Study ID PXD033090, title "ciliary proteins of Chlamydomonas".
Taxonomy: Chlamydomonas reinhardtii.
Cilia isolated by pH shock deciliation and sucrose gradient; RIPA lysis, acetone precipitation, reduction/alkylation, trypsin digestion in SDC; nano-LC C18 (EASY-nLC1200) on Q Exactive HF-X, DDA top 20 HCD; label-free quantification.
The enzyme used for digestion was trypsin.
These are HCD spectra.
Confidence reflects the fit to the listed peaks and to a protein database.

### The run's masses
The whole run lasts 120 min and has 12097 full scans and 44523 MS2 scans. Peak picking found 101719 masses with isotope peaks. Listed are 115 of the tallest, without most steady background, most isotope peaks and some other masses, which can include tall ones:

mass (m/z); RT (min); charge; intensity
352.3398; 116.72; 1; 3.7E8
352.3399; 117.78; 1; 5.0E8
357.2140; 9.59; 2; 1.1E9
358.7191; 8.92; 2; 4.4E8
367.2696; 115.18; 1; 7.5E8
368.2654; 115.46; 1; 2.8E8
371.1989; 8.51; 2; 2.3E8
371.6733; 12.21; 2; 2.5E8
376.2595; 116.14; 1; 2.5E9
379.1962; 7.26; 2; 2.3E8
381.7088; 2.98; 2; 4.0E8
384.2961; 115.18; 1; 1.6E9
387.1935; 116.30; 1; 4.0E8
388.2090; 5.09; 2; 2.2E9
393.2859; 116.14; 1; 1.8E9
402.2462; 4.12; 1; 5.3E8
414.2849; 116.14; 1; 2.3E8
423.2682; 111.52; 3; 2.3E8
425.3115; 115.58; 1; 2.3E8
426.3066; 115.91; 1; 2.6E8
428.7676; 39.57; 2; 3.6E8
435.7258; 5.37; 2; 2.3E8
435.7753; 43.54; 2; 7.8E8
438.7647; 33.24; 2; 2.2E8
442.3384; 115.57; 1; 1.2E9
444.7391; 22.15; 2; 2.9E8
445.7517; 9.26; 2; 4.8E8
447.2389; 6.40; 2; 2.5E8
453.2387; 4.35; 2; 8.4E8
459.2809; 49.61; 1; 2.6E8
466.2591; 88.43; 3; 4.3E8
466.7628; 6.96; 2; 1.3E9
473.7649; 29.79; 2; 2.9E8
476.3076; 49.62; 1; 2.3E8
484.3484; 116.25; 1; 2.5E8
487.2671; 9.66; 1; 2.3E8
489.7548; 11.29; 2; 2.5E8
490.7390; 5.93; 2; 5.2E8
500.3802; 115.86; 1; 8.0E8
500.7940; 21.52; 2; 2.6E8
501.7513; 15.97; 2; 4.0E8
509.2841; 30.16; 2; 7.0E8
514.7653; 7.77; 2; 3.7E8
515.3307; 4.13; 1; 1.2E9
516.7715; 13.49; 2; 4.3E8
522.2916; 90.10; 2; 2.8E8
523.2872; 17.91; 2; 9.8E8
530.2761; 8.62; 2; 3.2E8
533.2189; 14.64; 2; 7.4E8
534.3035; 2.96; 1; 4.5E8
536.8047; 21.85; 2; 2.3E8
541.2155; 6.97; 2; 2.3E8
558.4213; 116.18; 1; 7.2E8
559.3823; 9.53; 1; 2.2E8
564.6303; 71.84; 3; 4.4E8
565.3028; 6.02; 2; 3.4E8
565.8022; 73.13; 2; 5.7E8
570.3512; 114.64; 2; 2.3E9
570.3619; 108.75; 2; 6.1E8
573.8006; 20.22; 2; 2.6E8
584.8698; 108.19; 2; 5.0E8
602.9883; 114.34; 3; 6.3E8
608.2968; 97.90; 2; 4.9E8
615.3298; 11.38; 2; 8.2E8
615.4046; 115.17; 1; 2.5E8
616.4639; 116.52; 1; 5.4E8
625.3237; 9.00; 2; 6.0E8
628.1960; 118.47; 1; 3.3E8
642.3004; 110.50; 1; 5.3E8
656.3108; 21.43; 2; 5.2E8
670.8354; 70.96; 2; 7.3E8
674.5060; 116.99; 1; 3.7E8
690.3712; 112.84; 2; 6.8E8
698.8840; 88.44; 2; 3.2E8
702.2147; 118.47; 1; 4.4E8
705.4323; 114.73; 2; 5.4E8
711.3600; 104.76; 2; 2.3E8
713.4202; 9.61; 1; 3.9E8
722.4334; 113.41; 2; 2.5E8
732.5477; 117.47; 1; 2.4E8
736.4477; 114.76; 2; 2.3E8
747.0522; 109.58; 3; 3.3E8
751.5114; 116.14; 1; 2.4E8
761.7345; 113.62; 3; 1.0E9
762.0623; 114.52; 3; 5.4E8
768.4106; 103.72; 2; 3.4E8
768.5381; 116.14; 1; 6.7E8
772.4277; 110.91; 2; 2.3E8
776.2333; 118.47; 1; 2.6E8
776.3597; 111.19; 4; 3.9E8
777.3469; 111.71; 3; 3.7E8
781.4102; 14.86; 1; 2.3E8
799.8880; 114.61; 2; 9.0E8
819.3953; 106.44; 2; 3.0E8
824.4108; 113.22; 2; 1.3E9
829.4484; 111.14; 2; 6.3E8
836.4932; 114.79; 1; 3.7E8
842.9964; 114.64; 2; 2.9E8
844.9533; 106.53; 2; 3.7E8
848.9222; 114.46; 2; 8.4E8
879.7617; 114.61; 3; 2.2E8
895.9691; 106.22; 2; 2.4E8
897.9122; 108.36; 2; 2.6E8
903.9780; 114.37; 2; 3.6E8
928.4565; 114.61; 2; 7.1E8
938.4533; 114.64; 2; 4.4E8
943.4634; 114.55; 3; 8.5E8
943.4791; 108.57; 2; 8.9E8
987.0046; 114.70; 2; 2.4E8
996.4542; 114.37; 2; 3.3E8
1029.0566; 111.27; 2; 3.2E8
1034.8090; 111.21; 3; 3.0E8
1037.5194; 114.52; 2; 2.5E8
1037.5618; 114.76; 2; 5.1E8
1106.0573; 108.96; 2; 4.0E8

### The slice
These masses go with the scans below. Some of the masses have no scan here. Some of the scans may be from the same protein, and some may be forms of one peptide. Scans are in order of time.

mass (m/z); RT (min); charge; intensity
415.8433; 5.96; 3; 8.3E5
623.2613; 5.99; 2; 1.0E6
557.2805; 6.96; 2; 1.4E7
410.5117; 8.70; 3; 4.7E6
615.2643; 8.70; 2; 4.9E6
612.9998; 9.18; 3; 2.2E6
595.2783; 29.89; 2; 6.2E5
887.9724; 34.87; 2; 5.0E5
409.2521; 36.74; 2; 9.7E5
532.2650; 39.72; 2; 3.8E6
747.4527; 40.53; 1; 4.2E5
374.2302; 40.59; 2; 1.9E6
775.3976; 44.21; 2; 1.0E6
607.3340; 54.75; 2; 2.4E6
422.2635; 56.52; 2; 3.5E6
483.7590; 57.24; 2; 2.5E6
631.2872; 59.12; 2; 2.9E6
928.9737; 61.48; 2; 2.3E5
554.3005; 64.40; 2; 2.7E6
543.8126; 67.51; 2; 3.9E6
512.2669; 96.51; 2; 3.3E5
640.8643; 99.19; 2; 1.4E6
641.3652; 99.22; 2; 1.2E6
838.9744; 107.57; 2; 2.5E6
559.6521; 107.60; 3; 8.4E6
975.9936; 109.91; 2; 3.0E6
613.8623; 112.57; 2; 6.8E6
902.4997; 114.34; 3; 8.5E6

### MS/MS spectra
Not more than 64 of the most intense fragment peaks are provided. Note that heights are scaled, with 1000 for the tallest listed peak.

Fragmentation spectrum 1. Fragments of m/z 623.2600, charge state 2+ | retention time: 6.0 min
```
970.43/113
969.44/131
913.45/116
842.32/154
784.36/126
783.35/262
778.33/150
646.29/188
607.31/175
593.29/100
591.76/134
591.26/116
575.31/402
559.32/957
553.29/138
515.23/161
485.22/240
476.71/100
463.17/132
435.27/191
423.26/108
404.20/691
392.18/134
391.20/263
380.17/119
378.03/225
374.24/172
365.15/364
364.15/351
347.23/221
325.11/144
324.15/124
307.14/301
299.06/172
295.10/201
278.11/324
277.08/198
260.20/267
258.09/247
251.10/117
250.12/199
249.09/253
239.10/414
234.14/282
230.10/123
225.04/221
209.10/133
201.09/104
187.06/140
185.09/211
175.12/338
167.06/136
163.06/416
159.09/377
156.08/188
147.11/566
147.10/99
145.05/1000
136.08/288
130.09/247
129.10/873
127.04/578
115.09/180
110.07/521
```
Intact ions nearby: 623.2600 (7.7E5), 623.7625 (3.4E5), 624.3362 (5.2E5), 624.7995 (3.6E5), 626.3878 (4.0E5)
Matched peaks:
m/z 147.11: y1
m/z 307.14: y2
m/z 404.20: y3
m/z 646.29: y5
m/z 783.35: y6
m/z 392.18: y6++
m/z 969.44: y7
m/z 485.22: y7++
m/z 277.08: b2
m/z 463.17: b3
m/z 842.32: b6
m/z 129.10: y1-H2O
m/z 130.09: y1-NH3
m/z 515.23: y4-NH3
m/z 476.71: y7-NH3++
m/z 249.09: a2
m/z 591.26: prec-CH4SO++
m/z 380.17: internal HNQ
m/z 110.07: imm(H)
m/z 159.09: imm(W)
m/z 591.76: prec-CH4SO++ 13C
Proposed peptide: M(ox)EWHNQPC(cam)K
P(correct): 99%
Protein: Dynein regulatory complex subunit 7 (CHLRE_14g612700v5, A0A2K3CXC4)

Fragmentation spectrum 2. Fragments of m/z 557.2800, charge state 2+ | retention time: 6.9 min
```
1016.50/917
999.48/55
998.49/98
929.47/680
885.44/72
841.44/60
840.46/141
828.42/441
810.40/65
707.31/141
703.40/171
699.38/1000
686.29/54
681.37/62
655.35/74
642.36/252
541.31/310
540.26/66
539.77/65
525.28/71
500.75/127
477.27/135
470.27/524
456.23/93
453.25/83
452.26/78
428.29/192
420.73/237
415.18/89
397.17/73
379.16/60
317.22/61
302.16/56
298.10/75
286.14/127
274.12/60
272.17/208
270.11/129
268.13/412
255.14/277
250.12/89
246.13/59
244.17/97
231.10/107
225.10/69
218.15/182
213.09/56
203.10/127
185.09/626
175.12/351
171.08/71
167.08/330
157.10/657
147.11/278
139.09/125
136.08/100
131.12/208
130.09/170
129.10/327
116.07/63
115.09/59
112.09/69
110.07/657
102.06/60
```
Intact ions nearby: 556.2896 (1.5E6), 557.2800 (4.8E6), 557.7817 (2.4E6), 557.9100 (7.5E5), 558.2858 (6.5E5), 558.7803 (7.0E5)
Matched peaks:
m/z 175.12: y1
m/z 272.17: y2
m/z 470.27: y4
m/z 541.31: y5
m/z 642.36: y6
m/z 699.38: y7
m/z 828.42: y8
m/z 929.47: y9
m/z 1016.50: y10
m/z 185.09: b2
m/z 286.14: b3
m/z 415.18: b4
m/z 255.14: y2-NH3
m/z 452.26: y4-H2O
m/z 453.25: y4-NH3
m/z 681.37: y7-H2O
m/z 456.23: y9-H2O++
m/z 998.49: y10-H2O
m/z 999.48: y10-NH3
m/z 167.08: b2-H2O
m/z 268.13: b3-H2O
m/z 397.17: b4-H2O
m/z 157.10: a2
m/z 203.10: internal TE-CO
m/z 213.09: internal TE-H2O
m/z 231.10: internal TE
m/z 102.06: imm(E)
m/z 112.09: imm(R-NH3)
Proposed peptide: PSTEGTAPTPR
P(correct): 99%
Protein: Dynein regulatory complex subunit 7 (CHLRE_14g612700v5, A0A2K3CXC4)

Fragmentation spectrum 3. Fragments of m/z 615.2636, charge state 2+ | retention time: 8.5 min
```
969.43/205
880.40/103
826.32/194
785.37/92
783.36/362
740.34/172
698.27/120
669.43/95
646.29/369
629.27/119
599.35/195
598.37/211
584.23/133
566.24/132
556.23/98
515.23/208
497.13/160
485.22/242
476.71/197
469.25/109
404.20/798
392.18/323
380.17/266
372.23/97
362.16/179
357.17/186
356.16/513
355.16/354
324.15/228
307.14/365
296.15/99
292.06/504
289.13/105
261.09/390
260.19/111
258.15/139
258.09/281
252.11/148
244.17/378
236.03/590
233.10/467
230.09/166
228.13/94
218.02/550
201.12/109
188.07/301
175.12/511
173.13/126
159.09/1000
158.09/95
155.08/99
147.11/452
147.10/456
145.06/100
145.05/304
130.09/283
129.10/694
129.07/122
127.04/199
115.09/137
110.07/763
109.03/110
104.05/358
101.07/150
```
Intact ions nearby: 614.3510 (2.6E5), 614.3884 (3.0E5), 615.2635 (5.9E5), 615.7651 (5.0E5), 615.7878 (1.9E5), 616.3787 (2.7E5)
Relative to scan 1, this peptide measures about 15.99 Da lighter. Shared peaks include that scan's y1, y2, y3, y5, y6, y6++, y7 and y7++. Moved by the same mass: scan 1's b2 to 261.09, b6 to 826.32.
Matched peaks:
m/z 147.11: y1
m/z 307.14: y2
m/z 404.20: y3
m/z 646.29: y5
m/z 783.36: y6
m/z 392.18: y6++
m/z 969.43: y7
m/z 485.22: y7++
m/z 261.09: b2
m/z 584.23: b4
m/z 698.27: b5
m/z 826.32: b6
m/z 129.10: y1-H2O
m/z 130.09: y1-NH3
m/z 289.13: y2-H2O
m/z 515.23: y4-NH3
m/z 629.27: y5-NH3
m/z 476.71: y7-NH3++
m/z 233.10: a2
m/z 556.23: a4
m/z 230.09: internal PC(cam)-CO
m/z 252.11: internal HN
m/z 258.09: internal PC(cam)
m/z 296.15: internal WH-CO
m/z 324.15: internal WH
m/z 380.17: internal HNQ
m/z 566.24: internal WHNQ
m/z 101.07: imm(Q)
m/z 104.05: imm(M)
m/z 110.07: imm(H)
m/z 159.09: imm(W)
Proposed peptide: MEWHNQPC(cam)K
P(correct): 99%
Protein: Dynein regulatory complex subunit 7 (CHLRE_14g612700v5, A0A2K3CXC4)

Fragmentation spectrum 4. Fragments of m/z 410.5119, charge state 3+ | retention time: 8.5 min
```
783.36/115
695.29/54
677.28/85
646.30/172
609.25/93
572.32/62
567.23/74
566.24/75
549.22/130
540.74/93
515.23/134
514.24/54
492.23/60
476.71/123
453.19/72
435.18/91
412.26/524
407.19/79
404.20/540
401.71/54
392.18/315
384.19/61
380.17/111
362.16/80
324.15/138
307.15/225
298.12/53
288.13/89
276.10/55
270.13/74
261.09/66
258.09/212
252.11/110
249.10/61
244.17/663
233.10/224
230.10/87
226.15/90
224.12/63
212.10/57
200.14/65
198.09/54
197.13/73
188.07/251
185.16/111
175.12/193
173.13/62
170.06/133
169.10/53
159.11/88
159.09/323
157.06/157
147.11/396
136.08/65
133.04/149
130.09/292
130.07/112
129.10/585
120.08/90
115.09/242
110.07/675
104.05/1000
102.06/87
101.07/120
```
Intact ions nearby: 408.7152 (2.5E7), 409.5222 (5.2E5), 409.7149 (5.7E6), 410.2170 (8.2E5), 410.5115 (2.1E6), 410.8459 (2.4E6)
Same neutral mass as scan 3, at another charge and at about the same time. The peaks in common include that scan's b2, y1, y2, y3, y5, y6 and y6++.
Matched peaks:
m/z 147.11: y1
m/z 307.15: y2
m/z 404.20: y3
m/z 646.30: y5
m/z 783.36: y6
m/z 392.18: y6++
m/z 261.09: b2
m/z 129.10: y1-H2O
m/z 130.09: y1-NH3
m/z 514.24: y4-H2O
m/z 515.23: y4-NH3
m/z 476.71: y7-NH3++
m/z 540.74: y8-H2O++
m/z 453.19: b7-H2O++
m/z 233.10: a2
m/z 230.10: internal PC(cam)-CO
m/z 252.11: internal HN
m/z 258.09: internal PC(cam)
m/z 324.15: internal WH
m/z 380.17: internal HNQ
m/z 101.07: imm(Q)
m/z 102.06: imm(E)
m/z 104.05: imm(M)
m/z 110.07: imm(H)
m/z 133.04: imm(C(cam))
m/z 159.09: imm(W)
Proposed peptide: MEWHNQPC(cam)K
P(correct): 99%
Protein: Dynein regulatory complex subunit 7 (CHLRE_14g612700v5, A0A2K3CXC4)

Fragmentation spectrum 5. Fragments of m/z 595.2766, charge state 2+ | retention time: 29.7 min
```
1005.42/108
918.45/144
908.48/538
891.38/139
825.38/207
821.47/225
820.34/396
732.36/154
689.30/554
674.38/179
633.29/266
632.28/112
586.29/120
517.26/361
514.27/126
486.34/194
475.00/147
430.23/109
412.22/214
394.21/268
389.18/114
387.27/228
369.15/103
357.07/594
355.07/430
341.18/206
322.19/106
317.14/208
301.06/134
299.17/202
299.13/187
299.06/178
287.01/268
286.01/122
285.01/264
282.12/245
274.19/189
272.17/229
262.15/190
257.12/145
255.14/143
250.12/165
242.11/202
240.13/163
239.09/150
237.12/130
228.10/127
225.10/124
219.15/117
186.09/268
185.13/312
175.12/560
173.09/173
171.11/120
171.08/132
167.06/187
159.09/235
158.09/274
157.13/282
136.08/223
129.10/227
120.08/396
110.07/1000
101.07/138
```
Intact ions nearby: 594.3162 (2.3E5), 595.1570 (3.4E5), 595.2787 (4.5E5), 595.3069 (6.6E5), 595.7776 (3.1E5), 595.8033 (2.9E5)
Matched peaks:
m/z 175.12: y1
m/z 272.17: y2
m/z 517.26: y4
m/z 632.28: y5
m/z 689.30: y6
m/z 820.34: y7
m/z 891.38: y8
m/z 1005.42: y9
m/z 185.13: b2
m/z 299.17: b3
m/z 158.09: y1-NH3
m/z 255.14: y2-NH3
m/z 157.13: a2
m/z 257.12: internal ANA
Proposed peptide: LANAMGDMNPR
P(correct): 99%
Protein: Kinesin-like protein (FLA8, A7LGV1)

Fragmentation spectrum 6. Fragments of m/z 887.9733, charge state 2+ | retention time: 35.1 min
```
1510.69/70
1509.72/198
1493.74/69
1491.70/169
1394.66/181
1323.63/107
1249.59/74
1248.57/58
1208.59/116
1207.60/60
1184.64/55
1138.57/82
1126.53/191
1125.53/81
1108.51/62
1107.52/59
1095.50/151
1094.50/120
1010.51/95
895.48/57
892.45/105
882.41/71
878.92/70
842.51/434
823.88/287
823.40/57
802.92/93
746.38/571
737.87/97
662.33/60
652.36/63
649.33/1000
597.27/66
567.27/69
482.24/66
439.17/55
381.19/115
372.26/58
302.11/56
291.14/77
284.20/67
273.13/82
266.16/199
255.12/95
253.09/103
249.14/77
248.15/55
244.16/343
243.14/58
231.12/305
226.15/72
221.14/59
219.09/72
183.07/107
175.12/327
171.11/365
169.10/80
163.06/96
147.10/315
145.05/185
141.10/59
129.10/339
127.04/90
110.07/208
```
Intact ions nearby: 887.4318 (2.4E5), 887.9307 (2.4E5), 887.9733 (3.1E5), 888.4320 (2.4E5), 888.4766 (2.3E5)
Matched peaks:
m/z 244.16: y2
m/z 372.26: y3
m/z 895.48: y8
m/z 1010.51: y9
m/z 1138.57: y10
m/z 1323.63: y12
m/z 662.33: y12++
m/z 1394.66: y13
m/z 746.38: y14++
m/z 802.92: y15++
m/z 171.11: b2
m/z 284.20: b3
m/z 129.10: y1-H2O
m/z 226.15: y2-H2O
m/z 1249.59: y11-NH3
m/z 737.87: y14-NH3++
m/z 1126.53: b11-H2O
m/z 482.24: internal PAGQQ
Proposed peptide: VALPAGQQDTYATSKPK
P(correct): 99%
Protein: Dynein regulatory complex subunit 7 (CHLRE_14g612700v5, A0A2K3CXC4)
Apparently also in the isolation window: KHDWISDKDPYVDR, charge 2, m/z 887.43; its peaks: y1 175.12, b2 266.16, b3 381.19, b4 567.27, y5 649.33, b7 882.41, y7 892.45, b9 1125.53, y10 1207.60

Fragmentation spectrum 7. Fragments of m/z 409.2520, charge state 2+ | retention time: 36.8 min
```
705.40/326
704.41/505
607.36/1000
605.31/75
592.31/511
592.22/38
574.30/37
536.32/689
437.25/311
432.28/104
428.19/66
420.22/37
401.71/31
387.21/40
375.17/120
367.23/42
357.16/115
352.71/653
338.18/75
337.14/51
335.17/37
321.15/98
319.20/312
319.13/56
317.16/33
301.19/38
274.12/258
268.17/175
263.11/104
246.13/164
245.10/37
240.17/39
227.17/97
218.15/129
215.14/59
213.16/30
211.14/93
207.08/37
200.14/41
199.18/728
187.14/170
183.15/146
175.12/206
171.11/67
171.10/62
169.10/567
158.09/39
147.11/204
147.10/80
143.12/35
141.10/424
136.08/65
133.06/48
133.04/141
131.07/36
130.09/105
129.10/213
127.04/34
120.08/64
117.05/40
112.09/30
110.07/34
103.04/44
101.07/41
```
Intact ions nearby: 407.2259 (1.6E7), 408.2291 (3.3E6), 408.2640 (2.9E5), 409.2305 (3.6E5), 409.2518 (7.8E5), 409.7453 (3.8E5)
Matched peaks:
m/z 175.12: y1
m/z 338.18: y2
m/z 437.25: y3
m/z 536.32: y4
m/z 607.36: y5
m/z 704.41: y6
m/z 352.71: y6++
m/z 211.14: b2
m/z 158.09: y1-NH3
m/z 321.15: y2-NH3
m/z 420.22: y3-NH3
m/z 183.15: a2
m/z 268.17: internal PAV
m/z 367.23: internal PAVV
m/z 112.09: imm(R-NH3)
m/z 136.08: imm(Y)
Proposed peptide: IPAVVYR
P(correct): 99%
Protein: Dynein regulatory complex subunit 7 (CHLRE_14g612700v5, A0A2K3CXC4)
Apparently also in the isolation window: LLC(cam)LTAK, charge 2, m/z 409.74; its peaks: y1 147.11, y2 218.15, b2 227.17, y3 319.20, b3 387.21, y4 432.28, y5 592.31

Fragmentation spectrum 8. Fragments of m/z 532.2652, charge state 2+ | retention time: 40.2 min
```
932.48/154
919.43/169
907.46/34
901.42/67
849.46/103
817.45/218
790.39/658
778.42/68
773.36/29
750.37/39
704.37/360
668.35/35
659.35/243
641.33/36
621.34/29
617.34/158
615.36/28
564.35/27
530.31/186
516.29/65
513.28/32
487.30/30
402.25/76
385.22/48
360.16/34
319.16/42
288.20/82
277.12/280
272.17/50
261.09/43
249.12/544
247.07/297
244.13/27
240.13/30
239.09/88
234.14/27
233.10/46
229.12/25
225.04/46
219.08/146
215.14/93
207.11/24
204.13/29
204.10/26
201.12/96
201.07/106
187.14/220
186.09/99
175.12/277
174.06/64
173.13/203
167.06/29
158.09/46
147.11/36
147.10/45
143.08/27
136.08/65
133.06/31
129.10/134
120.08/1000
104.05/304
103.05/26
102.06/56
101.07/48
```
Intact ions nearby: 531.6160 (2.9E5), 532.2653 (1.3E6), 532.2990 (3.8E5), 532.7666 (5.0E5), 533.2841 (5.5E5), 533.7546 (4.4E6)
Matched peaks:
m/z 175.12: y1
m/z 288.20: y2
m/z 402.25: y3
m/z 516.29: y4
m/z 617.34: y5
m/z 704.37: y6
m/z 817.45: y7
m/z 932.48: y8
m/z 247.07: b2
m/z 360.16: b3
m/z 158.09: y1-NH3
m/z 385.22: y3-NH3
m/z 219.08: a2
m/z 104.05: imm(M)
Proposed peptide: MDLSTNNLR
P(correct): 99%
Protein: Dynein regulatory complex subunit 7 (CHLRE_14g612700v5, A0A2K3CXC4)
Apparently also in the isolation window: TLAYQLAQR, charge 2, m/z 532.30; its peaks: b2 215.14, y4 487.30, y5 615.36, y6 778.42, y7 849.46

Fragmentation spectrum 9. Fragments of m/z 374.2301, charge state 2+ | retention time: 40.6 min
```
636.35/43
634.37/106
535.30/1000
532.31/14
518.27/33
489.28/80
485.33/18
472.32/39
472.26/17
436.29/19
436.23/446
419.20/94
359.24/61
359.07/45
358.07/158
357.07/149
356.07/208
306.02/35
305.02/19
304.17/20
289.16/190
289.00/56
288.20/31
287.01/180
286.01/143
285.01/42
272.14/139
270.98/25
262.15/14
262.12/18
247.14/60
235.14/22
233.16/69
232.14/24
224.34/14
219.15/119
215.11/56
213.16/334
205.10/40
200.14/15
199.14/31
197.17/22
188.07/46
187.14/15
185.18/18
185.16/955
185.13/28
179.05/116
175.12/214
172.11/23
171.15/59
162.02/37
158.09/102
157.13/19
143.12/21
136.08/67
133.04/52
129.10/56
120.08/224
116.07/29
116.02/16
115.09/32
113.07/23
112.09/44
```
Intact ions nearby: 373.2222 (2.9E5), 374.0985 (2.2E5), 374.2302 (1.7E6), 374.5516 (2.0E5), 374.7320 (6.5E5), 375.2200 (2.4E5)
Matched peaks:
m/z 175.12: y1
m/z 232.14: y2
m/z 289.16: y3
m/z 436.23: y4
m/z 535.30: y5
m/z 634.37: y6
m/z 213.16: b2
m/z 158.09: y1-NH3
m/z 215.11: y2-NH3
m/z 272.14: y3-NH3
m/z 419.20: y4-NH3
m/z 518.27: y5-NH3
m/z 185.16: a2
m/z 171.15: internal VV-CO
m/z 199.14: internal VV
m/z 205.10: internal FG
m/z 219.15: internal VF-CO
m/z 247.14: internal VF
m/z 262.12: internal FGG
m/z 304.17: internal VFG
m/z 112.09: imm(R-NH3)
m/z 120.08: imm(F)
Proposed peptide: LVVFGGR
P(correct): 99%
Protein: Dynein regulatory complex subunit 7 (CHLRE_14g612700v5, A0A2K3CXC4)

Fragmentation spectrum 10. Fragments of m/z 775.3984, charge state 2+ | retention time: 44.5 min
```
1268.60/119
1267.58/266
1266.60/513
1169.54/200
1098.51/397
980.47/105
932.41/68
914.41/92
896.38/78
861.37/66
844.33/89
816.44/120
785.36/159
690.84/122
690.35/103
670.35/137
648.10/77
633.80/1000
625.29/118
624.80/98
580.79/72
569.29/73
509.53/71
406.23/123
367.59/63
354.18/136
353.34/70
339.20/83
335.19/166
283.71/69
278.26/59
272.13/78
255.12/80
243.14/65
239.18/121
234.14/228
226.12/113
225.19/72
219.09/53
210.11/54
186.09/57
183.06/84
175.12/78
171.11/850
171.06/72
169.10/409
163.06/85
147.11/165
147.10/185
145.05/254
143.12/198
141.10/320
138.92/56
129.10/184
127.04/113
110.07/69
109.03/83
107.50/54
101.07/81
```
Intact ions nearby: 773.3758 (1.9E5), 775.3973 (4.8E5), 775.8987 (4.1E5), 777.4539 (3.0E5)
Compared with scan 6, this peptide measures about 225.15 Da lighter. Shared peaks include scan 6's b2. Shifted by that mass, divided by the ion's charge: scan 6's y3 to 147.11 (y1 here), y8 to 670.35 (y6 here), y9 to 785.36 (y7 here), y13 to 1169.54 (y11 here), y14++ to 633.80 (y12++ here).
Matched peaks:
m/z 147.11: y1
m/z 234.14: y2
m/z 335.19: y3
m/z 406.23: y4
m/z 569.29: y5
m/z 670.35: y6
m/z 785.36: y7
m/z 1098.51: y10
m/z 1169.54: y11
m/z 1266.60: y12
m/z 633.80: y12++
m/z 690.35: y13++
m/z 171.11: b2
m/z 129.10: y1-H2O
m/z 624.80: y12-H2O++
m/z 625.29: y12-NH3++
m/z 143.12: a2
m/z 141.10: internal PA-CO
m/z 169.10: internal PA
m/z 186.09: internal GQ
m/z 226.12: internal PAG
m/z 339.20: internal LPAG
m/z 354.18: internal PAGQ
m/z 101.07: imm(Q)
m/z 690.84: y13++ 13C
Proposed peptide: VALPAGQQDTYATSK
P(correct): 99%
Protein: Dynein regulatory complex subunit 7 (CHLRE_14g612700v5, A0A2K3CXC4)

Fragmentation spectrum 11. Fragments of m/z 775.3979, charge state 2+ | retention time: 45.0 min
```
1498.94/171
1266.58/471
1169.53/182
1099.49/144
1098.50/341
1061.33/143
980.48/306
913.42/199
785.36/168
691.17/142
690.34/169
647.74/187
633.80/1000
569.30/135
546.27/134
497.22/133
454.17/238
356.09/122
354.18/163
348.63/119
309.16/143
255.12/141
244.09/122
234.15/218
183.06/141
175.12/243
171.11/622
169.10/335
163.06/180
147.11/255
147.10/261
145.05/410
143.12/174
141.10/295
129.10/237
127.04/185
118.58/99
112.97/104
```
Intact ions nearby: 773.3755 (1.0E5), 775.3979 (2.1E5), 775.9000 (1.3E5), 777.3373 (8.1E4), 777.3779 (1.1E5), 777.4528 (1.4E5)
The same precursor as scan 10. The peaks in common include that scan's y2, y5, y7, y10, y11, y12, y12++ and y13++.
Matched peaks:
m/z 147.11: y1
m/z 234.15: y2
m/z 569.30: y5
m/z 785.36: y7
m/z 913.42: y8
m/z 1098.50: y10
m/z 1169.53: y11
m/z 1266.58: y12
m/z 633.80: y12++
m/z 690.34: y13++
m/z 171.11: b2
m/z 129.10: y1-H2O
m/z 143.12: a2
m/z 141.10: internal PA-CO
m/z 169.10: internal PA
m/z 354.18: internal PAGQ
Proposed peptide: VALPAGQQDTYATSK
P(correct): 99%
Protein: Dynein regulatory complex subunit 7 (CHLRE_14g612700v5, A0A2K3CXC4)

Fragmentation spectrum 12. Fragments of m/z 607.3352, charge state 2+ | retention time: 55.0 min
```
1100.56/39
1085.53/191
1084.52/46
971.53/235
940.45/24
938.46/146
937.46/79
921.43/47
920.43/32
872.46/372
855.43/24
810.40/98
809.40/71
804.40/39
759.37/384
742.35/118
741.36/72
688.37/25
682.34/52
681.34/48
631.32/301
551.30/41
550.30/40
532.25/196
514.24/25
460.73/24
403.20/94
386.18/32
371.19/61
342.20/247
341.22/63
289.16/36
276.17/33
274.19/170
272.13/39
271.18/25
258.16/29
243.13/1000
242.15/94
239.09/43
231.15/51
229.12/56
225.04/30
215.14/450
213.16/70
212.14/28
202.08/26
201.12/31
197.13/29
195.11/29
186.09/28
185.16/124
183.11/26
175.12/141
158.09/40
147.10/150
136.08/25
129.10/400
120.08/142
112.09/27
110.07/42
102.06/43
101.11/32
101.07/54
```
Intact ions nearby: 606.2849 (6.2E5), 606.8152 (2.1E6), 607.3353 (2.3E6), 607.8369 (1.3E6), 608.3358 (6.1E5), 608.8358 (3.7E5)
Matched peaks:
m/z 175.12: y1
m/z 289.16: y2
m/z 403.20: y3
m/z 532.25: y4
m/z 631.32: y5
m/z 759.37: y6
m/z 872.46: y7
m/z 971.53: y8
m/z 243.13: b2
m/z 342.20: b3
m/z 158.09: y1-NH3
m/z 272.13: y2-NH3
m/z 386.18: y3-NH3
m/z 514.24: y4-H2O
m/z 741.36: y6-H2O
m/z 742.35: y6-NH3
m/z 371.19: y6-H2O++
m/z 855.43: y7-NH3
m/z 215.14: a2
m/z 185.16: internal VL-CO
m/z 201.12: internal EV-CO
m/z 213.16: internal VL
m/z 229.12: internal EV
m/z 242.15: internal LQ
m/z 341.22: internal VLQ
m/z 101.07: imm(Q)
m/z 102.06: imm(E)
m/z 112.09: imm(R-NH3)
Proposed peptide: LEVLQVENNR
P(correct): 90%
Protein: Dynein regulatory complex subunit 7 (CHLRE_14g612700v5, A0A2K3CXC4)
Apparently also in the isolation window: KFQQMFEVR, charge 2, m/z 606.82; its peaks: y2 274.19, b2 276.17, y4 550.30, y5 681.34, y6 809.40, b6 810.40, y8 1084.52

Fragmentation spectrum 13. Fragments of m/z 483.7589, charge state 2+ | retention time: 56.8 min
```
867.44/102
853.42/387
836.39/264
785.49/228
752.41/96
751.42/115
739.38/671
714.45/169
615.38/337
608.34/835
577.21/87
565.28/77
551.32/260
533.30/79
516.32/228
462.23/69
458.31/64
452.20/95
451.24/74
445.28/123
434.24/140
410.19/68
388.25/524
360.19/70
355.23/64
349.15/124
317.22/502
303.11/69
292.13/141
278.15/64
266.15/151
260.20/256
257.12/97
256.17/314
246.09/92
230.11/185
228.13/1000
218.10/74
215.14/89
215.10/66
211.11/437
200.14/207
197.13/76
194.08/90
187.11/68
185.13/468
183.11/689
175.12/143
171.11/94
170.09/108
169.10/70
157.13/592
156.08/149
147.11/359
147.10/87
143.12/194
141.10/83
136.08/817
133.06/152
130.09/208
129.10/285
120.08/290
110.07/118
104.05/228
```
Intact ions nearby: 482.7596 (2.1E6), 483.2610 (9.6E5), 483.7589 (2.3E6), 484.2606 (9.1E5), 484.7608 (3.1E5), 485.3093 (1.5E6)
Matched peaks:
m/z 147.11: y1
m/z 260.20: y2
m/z 317.22: y3
m/z 388.25: y4
m/z 551.32: y5
m/z 608.34: y6
m/z 739.38: y7
m/z 853.42: y8
m/z 228.13: b2
m/z 129.10: y1-H2O
m/z 130.09: y1-NH3
m/z 836.39: y8-NH3
m/z 211.11: b2-NH3
m/z 200.14: a2
m/z 143.12: internal GL-CO
m/z 171.11: internal GL
m/z 218.10: internal NM-CO
m/z 246.09: internal NM
m/z 292.13: internal GYA
m/z 303.11: internal NMG
m/z 349.15: internal GYAG
m/z 104.05: imm(M)
m/z 136.08: imm(Y)
Proposed peptide: LNMGYAGLK
P(correct): 99%
Protein: Dynein regulatory complex subunit 7 (CHLRE_14g612700v5, A0A2K3CXC4)

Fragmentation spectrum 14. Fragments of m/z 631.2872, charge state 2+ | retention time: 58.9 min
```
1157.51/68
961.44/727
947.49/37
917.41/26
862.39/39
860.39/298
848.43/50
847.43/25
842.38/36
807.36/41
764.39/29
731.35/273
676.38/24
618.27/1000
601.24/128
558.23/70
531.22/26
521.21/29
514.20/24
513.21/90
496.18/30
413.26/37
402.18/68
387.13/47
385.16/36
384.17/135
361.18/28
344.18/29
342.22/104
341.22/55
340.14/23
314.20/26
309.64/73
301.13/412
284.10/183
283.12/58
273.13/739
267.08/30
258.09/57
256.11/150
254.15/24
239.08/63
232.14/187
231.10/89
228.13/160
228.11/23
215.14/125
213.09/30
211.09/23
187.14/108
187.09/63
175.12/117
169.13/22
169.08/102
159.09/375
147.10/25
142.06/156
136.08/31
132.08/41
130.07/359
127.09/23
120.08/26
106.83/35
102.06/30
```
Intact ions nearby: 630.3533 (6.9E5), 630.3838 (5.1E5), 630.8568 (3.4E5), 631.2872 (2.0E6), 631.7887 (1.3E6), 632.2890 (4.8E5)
Matched peaks:
m/z 175.12: y1
m/z 232.14: y2
m/z 361.18: y3
m/z 521.21: y4
m/z 618.27: y5
m/z 309.64: y5++
m/z 731.35: y6
m/z 860.39: y7
m/z 961.44: y8
m/z 301.13: b2
m/z 402.18: b3
m/z 531.22: b4
m/z 601.24: y5-NH3
m/z 842.38: y7-H2O
m/z 283.12: b2-H2O
m/z 284.10: b2-NH3
m/z 384.17: b3-H2O
m/z 513.21: b4-H2O
m/z 514.20: b4-NH3
m/z 273.13: a2
m/z 213.09: internal TE-H2O
m/z 231.10: internal TE
m/z 258.09: internal PC(cam)
m/z 344.18: internal TEI
m/z 387.13: internal PC(cam)E
m/z 102.06: imm(E)
m/z 159.09: imm(W)
Proposed peptide: NWTEIPC(cam)EGR
P(correct): 99%
Protein: Dynein regulatory complex subunit 7 (CHLRE_14g612700v5, A0A2K3CXC4)

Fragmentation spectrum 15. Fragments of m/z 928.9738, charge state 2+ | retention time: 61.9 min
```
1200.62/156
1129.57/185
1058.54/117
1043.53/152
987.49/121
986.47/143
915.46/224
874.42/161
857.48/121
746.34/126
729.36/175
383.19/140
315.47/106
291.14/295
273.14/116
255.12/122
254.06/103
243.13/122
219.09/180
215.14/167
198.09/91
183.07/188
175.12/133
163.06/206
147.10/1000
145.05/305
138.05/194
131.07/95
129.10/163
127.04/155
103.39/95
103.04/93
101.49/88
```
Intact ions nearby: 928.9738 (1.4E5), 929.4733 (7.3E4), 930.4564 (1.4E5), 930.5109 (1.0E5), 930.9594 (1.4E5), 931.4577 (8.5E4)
Matched peaks:
m/z 874.42: y7
m/z 987.49: y8
m/z 1058.54: y9
m/z 1129.57: y10
m/z 1200.62: y11
m/z 243.13: b2
m/z 129.10: y1-H2O
m/z 383.19: b4-H2O
m/z 215.14: a2
Proposed peptide: ELASQQAAALNDEQLQK
P(correct): 90%
Protein: Kinesin-like protein (FLA8, A7LGV1)

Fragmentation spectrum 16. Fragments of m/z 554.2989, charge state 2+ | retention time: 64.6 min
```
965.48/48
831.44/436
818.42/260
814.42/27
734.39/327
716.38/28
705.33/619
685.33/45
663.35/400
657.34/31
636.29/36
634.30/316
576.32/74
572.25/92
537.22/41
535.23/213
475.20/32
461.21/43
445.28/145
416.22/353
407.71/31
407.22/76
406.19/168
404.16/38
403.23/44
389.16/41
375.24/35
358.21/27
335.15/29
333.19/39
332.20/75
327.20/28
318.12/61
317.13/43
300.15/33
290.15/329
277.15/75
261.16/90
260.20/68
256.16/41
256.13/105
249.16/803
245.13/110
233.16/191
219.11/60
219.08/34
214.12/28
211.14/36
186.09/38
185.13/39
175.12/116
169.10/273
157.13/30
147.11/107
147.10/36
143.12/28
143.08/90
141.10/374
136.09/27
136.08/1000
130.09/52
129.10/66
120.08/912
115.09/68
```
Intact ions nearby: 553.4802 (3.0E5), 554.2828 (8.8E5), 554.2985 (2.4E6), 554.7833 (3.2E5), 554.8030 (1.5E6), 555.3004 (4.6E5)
Matched peaks:
m/z 147.11: y1
m/z 260.20: y2
m/z 445.28: y4
m/z 576.32: y5
m/z 663.35: y6
m/z 734.39: y7
m/z 831.44: y8
m/z 416.22: y8++
m/z 277.15: b2
m/z 129.10: y1-H2O
m/z 130.09: y1-NH3
m/z 716.38: y7-H2O
m/z 407.22: y8-H2O++
m/z 407.71: y8-NH3++
m/z 249.16: a2
m/z 141.10: internal PA-CO
m/z 169.10: internal PA
m/z 186.09: internal GQ
m/z 211.14: internal LP
m/z 219.08: internal SM
m/z 256.13: internal PAS
m/z 317.13: internal MGQ
m/z 404.16: internal SMGQ
m/z 572.25: internal PASMGQ
m/z 136.08: imm(Y)
Proposed peptide: YLPASMGQLK
P(correct): 99%
Protein: Dynein regulatory complex subunit 7 (CHLRE_14g612700v5, A0A2K3CXC4)
Apparently also in the isolation window: AAFLAVEAC(cam)R, charge 2, m/z 554.28; its peaks: b2 143.08, y1 175.12, b3 290.15, y2 335.15, b4 403.23, y3 406.19, y4 535.23, y5 634.30, y6 705.33, y7 818.42, y8 965.48

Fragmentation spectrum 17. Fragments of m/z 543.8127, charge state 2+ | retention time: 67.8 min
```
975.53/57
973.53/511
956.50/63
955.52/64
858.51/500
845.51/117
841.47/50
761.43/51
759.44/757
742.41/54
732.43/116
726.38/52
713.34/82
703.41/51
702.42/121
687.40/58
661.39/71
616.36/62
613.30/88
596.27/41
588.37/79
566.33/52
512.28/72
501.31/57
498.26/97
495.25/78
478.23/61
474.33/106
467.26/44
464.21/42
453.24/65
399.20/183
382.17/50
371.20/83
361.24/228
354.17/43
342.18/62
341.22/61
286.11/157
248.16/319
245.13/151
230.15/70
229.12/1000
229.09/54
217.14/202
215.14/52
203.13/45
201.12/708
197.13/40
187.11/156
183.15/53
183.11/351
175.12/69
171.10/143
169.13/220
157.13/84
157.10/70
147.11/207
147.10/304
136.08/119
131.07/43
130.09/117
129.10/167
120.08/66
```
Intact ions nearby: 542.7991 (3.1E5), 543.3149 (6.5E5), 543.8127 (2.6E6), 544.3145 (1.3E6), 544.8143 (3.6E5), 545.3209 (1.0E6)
Matched peaks:
m/z 147.11: y1
m/z 248.16: y2
m/z 361.24: y3
m/z 474.33: y4
m/z 588.37: y5
m/z 702.42: y6
m/z 759.44: y7
m/z 858.51: y8
m/z 973.53: y9
m/z 229.12: b2
m/z 613.30: b6
m/z 726.38: b7
m/z 129.10: y1-H2O
m/z 130.09: y1-NH3
m/z 230.15: y2-H2O
m/z 742.41: y7-NH3
m/z 841.47: y8-NH3
m/z 955.52: y9-H2O
m/z 956.50: y9-NH3
m/z 201.12: a2
m/z 157.10: internal VG
m/z 197.13: internal LT-H2O
m/z 215.14: internal LT
m/z 229.09: internal NN
m/z 286.11: internal GNN
m/z 341.22: internal NLL
m/z 342.18: internal NNL
m/z 399.20: internal GNNL
Proposed peptide: IDVGNNLLTK
P(correct): 99%
Protein: Dynein regulatory complex subunit 7 (CHLRE_14g612700v5, A0A2K3CXC4)

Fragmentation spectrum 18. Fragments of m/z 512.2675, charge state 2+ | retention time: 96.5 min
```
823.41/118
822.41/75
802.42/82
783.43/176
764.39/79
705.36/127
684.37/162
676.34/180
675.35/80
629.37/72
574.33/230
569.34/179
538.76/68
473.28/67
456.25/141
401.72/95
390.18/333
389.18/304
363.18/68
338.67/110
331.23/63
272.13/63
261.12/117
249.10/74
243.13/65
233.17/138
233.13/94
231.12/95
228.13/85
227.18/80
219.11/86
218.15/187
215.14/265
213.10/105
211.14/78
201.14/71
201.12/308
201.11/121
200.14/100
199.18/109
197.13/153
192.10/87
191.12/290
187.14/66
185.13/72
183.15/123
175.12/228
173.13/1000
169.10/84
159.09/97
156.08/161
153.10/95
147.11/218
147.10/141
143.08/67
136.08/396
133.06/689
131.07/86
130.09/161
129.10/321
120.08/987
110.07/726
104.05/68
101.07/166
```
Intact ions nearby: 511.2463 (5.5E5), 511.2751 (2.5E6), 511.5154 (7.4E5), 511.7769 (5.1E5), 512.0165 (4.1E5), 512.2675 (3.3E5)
Matched peaks:
m/z 175.12: y1
m/z 676.34: y5
m/z 338.67: y5++
m/z 823.41: y6
m/z 201.12: b2
m/z 173.13: a2
m/z 101.07: imm(Q)
m/z 120.08: imm(F)
Proposed peptide: LSFPEFQR
P(correct): 85%
Other contenders: anything else, 15%
Protein: EF-hand domain-containing protein (CHLRE_03g200050v5, A8IXR0)

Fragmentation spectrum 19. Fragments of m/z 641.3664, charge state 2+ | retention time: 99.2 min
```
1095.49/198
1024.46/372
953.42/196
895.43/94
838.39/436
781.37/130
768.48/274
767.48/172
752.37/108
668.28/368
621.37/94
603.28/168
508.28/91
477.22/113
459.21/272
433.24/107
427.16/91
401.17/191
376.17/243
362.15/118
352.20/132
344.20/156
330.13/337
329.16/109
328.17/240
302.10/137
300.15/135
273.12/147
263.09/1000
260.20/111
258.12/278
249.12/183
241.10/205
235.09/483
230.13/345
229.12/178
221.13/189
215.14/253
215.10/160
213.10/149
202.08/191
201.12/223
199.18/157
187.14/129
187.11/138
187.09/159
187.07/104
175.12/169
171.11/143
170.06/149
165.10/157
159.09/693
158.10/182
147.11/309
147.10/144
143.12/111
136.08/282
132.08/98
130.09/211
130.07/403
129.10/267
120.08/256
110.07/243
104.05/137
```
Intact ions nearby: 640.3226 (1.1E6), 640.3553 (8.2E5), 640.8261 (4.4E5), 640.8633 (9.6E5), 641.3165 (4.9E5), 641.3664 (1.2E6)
Matched peaks:
m/z 147.11: y1
m/z 260.20: y2
m/z 767.48: y7
m/z 215.10: b2
m/z 330.13: b3
m/z 401.17: b4
m/z 129.10: y1-H2O
m/z 130.09: y1-NH3
m/z 187.11: a2
m/z 110.07: imm(H)
m/z 768.48: y7 13C
Proposed peptide: VDDAIGHLSLLK as its M+1 isotope
P(correct): 75%
Other contenders: anything else, 25%
Protein: Dynein regulatory complex subunit 7 (CHLRE_14g612700v5, A0A2K3CXC4), if the peptide is right

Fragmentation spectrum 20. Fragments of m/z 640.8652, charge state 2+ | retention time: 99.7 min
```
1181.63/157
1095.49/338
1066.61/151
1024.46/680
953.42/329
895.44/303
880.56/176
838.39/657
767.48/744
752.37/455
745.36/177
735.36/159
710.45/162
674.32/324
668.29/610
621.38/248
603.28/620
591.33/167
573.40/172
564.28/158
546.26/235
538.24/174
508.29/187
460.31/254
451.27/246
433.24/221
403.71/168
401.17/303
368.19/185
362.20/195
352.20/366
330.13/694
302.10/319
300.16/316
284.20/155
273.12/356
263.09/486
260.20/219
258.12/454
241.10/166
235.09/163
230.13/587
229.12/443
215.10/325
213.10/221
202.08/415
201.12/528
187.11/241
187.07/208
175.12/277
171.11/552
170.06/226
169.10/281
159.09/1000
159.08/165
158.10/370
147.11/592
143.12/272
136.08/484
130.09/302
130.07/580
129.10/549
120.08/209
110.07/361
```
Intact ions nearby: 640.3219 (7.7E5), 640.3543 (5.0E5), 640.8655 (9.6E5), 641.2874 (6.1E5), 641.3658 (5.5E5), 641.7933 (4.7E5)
Matched peaks:
m/z 147.11: y1
m/z 260.20: y2
m/z 460.31: y4
m/z 573.40: y5
m/z 710.45: y6
m/z 767.48: y7
m/z 880.56: y8
m/z 1066.61: y10
m/z 1181.63: y11
m/z 591.33: y11++
m/z 215.10: b2
m/z 330.13: b3
m/z 401.17: b4
m/z 129.10: y1-H2O
m/z 130.09: y1-NH3
m/z 187.11: a2
m/z 300.16: internal DAI
m/z 302.10: internal DDA
m/z 451.27: internal HLSL
m/z 110.07: imm(H)
Proposed peptide: VDDAIGHLSLLK
P(correct): 99%
Protein: Dynein regulatory complex subunit 7 (CHLRE_14g612700v5, A0A2K3CXC4)
Apparently also in the isolation window: WAADGLGSMMSR, charge 2, m/z 641.29; its peaks: y1 175.12, b2 258.12, y6 668.29, y8 838.39, y9 953.42, y10 1024.46, y11 1095.49

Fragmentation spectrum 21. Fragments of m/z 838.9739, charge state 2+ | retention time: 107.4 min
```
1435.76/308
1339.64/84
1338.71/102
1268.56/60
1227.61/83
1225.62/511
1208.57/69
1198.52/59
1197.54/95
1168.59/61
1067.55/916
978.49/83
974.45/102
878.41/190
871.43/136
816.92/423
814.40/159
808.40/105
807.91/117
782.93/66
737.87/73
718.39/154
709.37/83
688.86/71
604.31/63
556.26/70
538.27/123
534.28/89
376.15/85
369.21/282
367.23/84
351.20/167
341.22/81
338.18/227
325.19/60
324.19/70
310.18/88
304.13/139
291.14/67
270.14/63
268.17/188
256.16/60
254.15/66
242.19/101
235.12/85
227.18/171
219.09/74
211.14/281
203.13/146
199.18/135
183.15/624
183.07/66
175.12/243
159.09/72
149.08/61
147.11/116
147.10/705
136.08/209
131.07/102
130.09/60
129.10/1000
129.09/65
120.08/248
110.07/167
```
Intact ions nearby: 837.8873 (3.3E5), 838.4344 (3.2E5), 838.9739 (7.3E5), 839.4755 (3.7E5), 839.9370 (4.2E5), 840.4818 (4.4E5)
Matched peaks:
m/z 175.12: y1
m/z 338.18: y2
m/z 814.40: y6
m/z 871.43: y7
m/z 1067.55: y9
m/z 534.28: y9++
m/z 1168.59: y10
m/z 1225.62: y11
m/z 1338.71: y12
m/z 1435.76: y13
m/z 718.39: y13++
m/z 242.19: b2
m/z 604.31: y11-H2O++
m/z 709.37: y13-H2O++
m/z 254.15: internal PVG
m/z 268.17: internal PIG
m/z 325.19: internal PVGA
m/z 369.21: internal PIGT
m/z 136.08: imm(Y)
Proposed peptide: LKPIGTPVGAYLEYR
P(correct): 99%
Protein: Dynein regulatory complex subunit 7 (CHLRE_14g612700v5, A0A2K3CXC4)

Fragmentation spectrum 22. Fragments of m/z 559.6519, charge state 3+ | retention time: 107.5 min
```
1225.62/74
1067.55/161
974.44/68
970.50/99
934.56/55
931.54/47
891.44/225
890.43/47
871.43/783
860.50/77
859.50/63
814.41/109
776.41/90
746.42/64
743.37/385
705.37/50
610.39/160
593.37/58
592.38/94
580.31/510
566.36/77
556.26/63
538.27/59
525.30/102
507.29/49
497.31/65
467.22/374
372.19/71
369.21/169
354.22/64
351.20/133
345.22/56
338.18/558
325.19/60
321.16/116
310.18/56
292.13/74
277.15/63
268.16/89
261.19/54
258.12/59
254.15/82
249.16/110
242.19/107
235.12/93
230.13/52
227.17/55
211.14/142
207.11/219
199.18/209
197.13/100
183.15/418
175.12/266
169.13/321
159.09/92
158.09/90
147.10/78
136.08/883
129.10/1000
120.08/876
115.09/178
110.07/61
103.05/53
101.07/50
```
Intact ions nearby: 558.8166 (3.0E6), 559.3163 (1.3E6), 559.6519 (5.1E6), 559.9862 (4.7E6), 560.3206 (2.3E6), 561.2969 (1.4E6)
The same neutral mass as scan 21, at another charge and at about the same time. Shared peaks include scan 21's b2, y1, y2, y6, y7, y9 and y11.
Matched peaks:
m/z 175.12: y1
m/z 338.18: y2
m/z 467.22: y3
m/z 580.31: y4
m/z 743.37: y5
m/z 372.19: y5++
m/z 814.41: y6
m/z 871.43: y7
m/z 970.50: y8
m/z 1067.55: y9
m/z 1225.62: y11
m/z 242.19: b2
m/z 610.39: b6
m/z 354.22: b7++
m/z 934.56: b10
m/z 158.09: y1-NH3
m/z 321.16: y2-NH3
m/z 592.38: b6-H2O
m/z 593.37: b6-NH3
m/z 345.22: b7-H2O++
m/z 169.13: internal PV-CO
m/z 183.15: internal PI-CO
m/z 197.13: internal PV
m/z 211.14: internal PI
m/z 249.16: internal YL-CO
m/z 254.15: internal PVG
m/z 268.16: internal PIG
m/z 277.15: internal YL
m/z 292.13: internal GAY
m/z 325.19: internal PVGA
m/z 369.21: internal PIGT
m/z 136.08: imm(Y)
Proposed peptide: LKPIGTPVGAYLEYR
P(correct): 98%
Protein: Dynein regulatory complex subunit 7 (CHLRE_14g612700v5, A0A2K3CXC4)

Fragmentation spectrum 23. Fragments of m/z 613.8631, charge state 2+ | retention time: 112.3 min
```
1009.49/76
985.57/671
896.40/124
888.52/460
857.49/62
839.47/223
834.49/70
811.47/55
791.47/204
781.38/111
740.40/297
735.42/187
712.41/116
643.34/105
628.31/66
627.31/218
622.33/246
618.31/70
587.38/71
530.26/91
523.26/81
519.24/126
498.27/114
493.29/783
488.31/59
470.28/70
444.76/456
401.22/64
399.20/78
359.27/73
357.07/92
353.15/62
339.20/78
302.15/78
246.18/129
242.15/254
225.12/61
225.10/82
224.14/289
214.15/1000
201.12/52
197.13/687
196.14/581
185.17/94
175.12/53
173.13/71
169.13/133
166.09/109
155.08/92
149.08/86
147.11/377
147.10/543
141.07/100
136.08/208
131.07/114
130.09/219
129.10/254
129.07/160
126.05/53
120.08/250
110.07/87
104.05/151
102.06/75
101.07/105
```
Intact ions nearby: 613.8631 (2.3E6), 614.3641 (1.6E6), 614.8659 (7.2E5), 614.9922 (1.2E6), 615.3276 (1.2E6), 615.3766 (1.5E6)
Matched peaks:
m/z 147.11: y1
m/z 246.18: y2
m/z 359.27: y3
m/z 488.31: y4
m/z 791.47: y7
m/z 888.52: y8
m/z 444.76: y8++
m/z 985.57: y9
m/z 493.29: y9++
m/z 242.15: b2
m/z 339.20: b3
m/z 129.10: y1-H2O
m/z 130.09: y1-NH3
m/z 224.14: b2-H2O
m/z 225.12: b2-NH3
m/z 622.33: b6-H2O
m/z 101.07: a1
m/z 214.15: a2
m/z 155.08: internal PG
m/z 302.15: internal PGF
m/z 399.20: internal PPGF
m/z 401.22: internal PGFV
m/z 498.27: internal PPGFV
m/z 530.26: internal PGFVE
m/z 627.31: internal PPGFVE
m/z 643.34: internal PGFVEL
m/z 102.06: imm(E)
m/z 120.08: imm(F)
Proposed peptide: QLPPGFVELVK
P(correct): 99%
Protein: Dynein regulatory complex subunit 7 (CHLRE_14g612700v5, A0A2K3CXC4)

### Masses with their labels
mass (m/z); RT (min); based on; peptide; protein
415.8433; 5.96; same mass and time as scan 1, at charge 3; M(ox)EWHNQPC(cam)K; Dynein regulatory complex subunit 7 (A0A2K3CXC4)
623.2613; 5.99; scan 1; M(ox)EWHNQPC(cam)K; Dynein regulatory complex subunit 7 (A0A2K3CXC4)
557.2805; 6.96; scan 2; PSTEGTAPTPR; Dynein regulatory complex subunit 7 (A0A2K3CXC4)
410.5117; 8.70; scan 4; MEWHNQPC(cam)K; Dynein regulatory complex subunit 7 (A0A2K3CXC4)
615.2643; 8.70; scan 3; MEWHNQPC(cam)K; Dynein regulatory complex subunit 7 (A0A2K3CXC4)
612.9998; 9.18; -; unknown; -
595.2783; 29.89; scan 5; LANAMGDMNPR; FLA8
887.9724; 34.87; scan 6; VALPAGQQDTYATSKPK; Dynein regulatory complex subunit 7 (A0A2K3CXC4)
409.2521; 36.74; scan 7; IPAVVYR; Dynein regulatory complex subunit 7 (A0A2K3CXC4)
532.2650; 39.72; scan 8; MDLSTNNLR; Dynein regulatory complex subunit 7 (A0A2K3CXC4)
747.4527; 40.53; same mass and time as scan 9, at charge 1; LVVFGGR; Dynein regulatory complex subunit 7 (A0A2K3CXC4)
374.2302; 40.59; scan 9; LVVFGGR; Dynein regulatory complex subunit 7 (A0A2K3CXC4)
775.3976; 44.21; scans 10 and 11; VALPAGQQDTYATSK; Dynein regulatory complex subunit 7 (A0A2K3CXC4)
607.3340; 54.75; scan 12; LEVLQVENNR; Dynein regulatory complex subunit 7 (A0A2K3CXC4)
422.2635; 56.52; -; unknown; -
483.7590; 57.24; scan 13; LNMGYAGLK; Dynein regulatory complex subunit 7 (A0A2K3CXC4)
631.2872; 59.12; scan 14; NWTEIPC(cam)EGR; Dynein regulatory complex subunit 7 (A0A2K3CXC4)
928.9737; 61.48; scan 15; ELASQQAAALNDEQLQK; FLA8
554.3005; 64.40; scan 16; YLPASMGQLK; Dynein regulatory complex subunit 7 (A0A2K3CXC4)
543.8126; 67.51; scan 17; IDVGNNLLTK; Dynein regulatory complex subunit 7 (A0A2K3CXC4)
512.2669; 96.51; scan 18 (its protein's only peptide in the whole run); LSFPEFQR; EF-hand domain-containing protein (A8IXR0) (rests on one peptide)
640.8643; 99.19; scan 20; VDDAIGHLSLLK; Dynein regulatory complex subunit 7 (A0A2K3CXC4)
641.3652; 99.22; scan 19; VDDAIGHLSLLK as its M+1 isotope (uncertain); Dynein regulatory complex subunit 7 (A0A2K3CXC4), if the peptide is right
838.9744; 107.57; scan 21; LKPIGTPVGAYLEYR; Dynein regulatory complex subunit 7 (A0A2K3CXC4)
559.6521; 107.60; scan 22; LKPIGTPVGAYLEYR; Dynein regulatory complex subunit 7 (A0A2K3CXC4)
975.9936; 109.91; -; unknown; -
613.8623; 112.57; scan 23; QLPPGFVELVK; Dynein regulatory complex subunit 7 (A0A2K3CXC4)
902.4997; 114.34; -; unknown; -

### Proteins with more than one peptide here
- Scans 1, 2, 3, 4, 6, 7, 8, 9, 10, 11, 12, 13, 14, 16, 17, 20, 21, 22 and 23: 15 peptides of Dynein regulatory complex subunit 7 (CHLRE_14g612700v5, A0A2K3CXC4). These scans cover residues 29-48, 90-96, 113-124, 146-155, 172-190, 195-204, 259-273, 335-343, 364-370, 393-403, 489-498 and 534-550 of its 1598 residues. Scan 19 may belong here too.
- Scans 5 and 15: 2 peptides of Kinesin-like protein (FLA8, A7LGV1). These scans cover residues 415-431 and 677-687 of its 768 residues.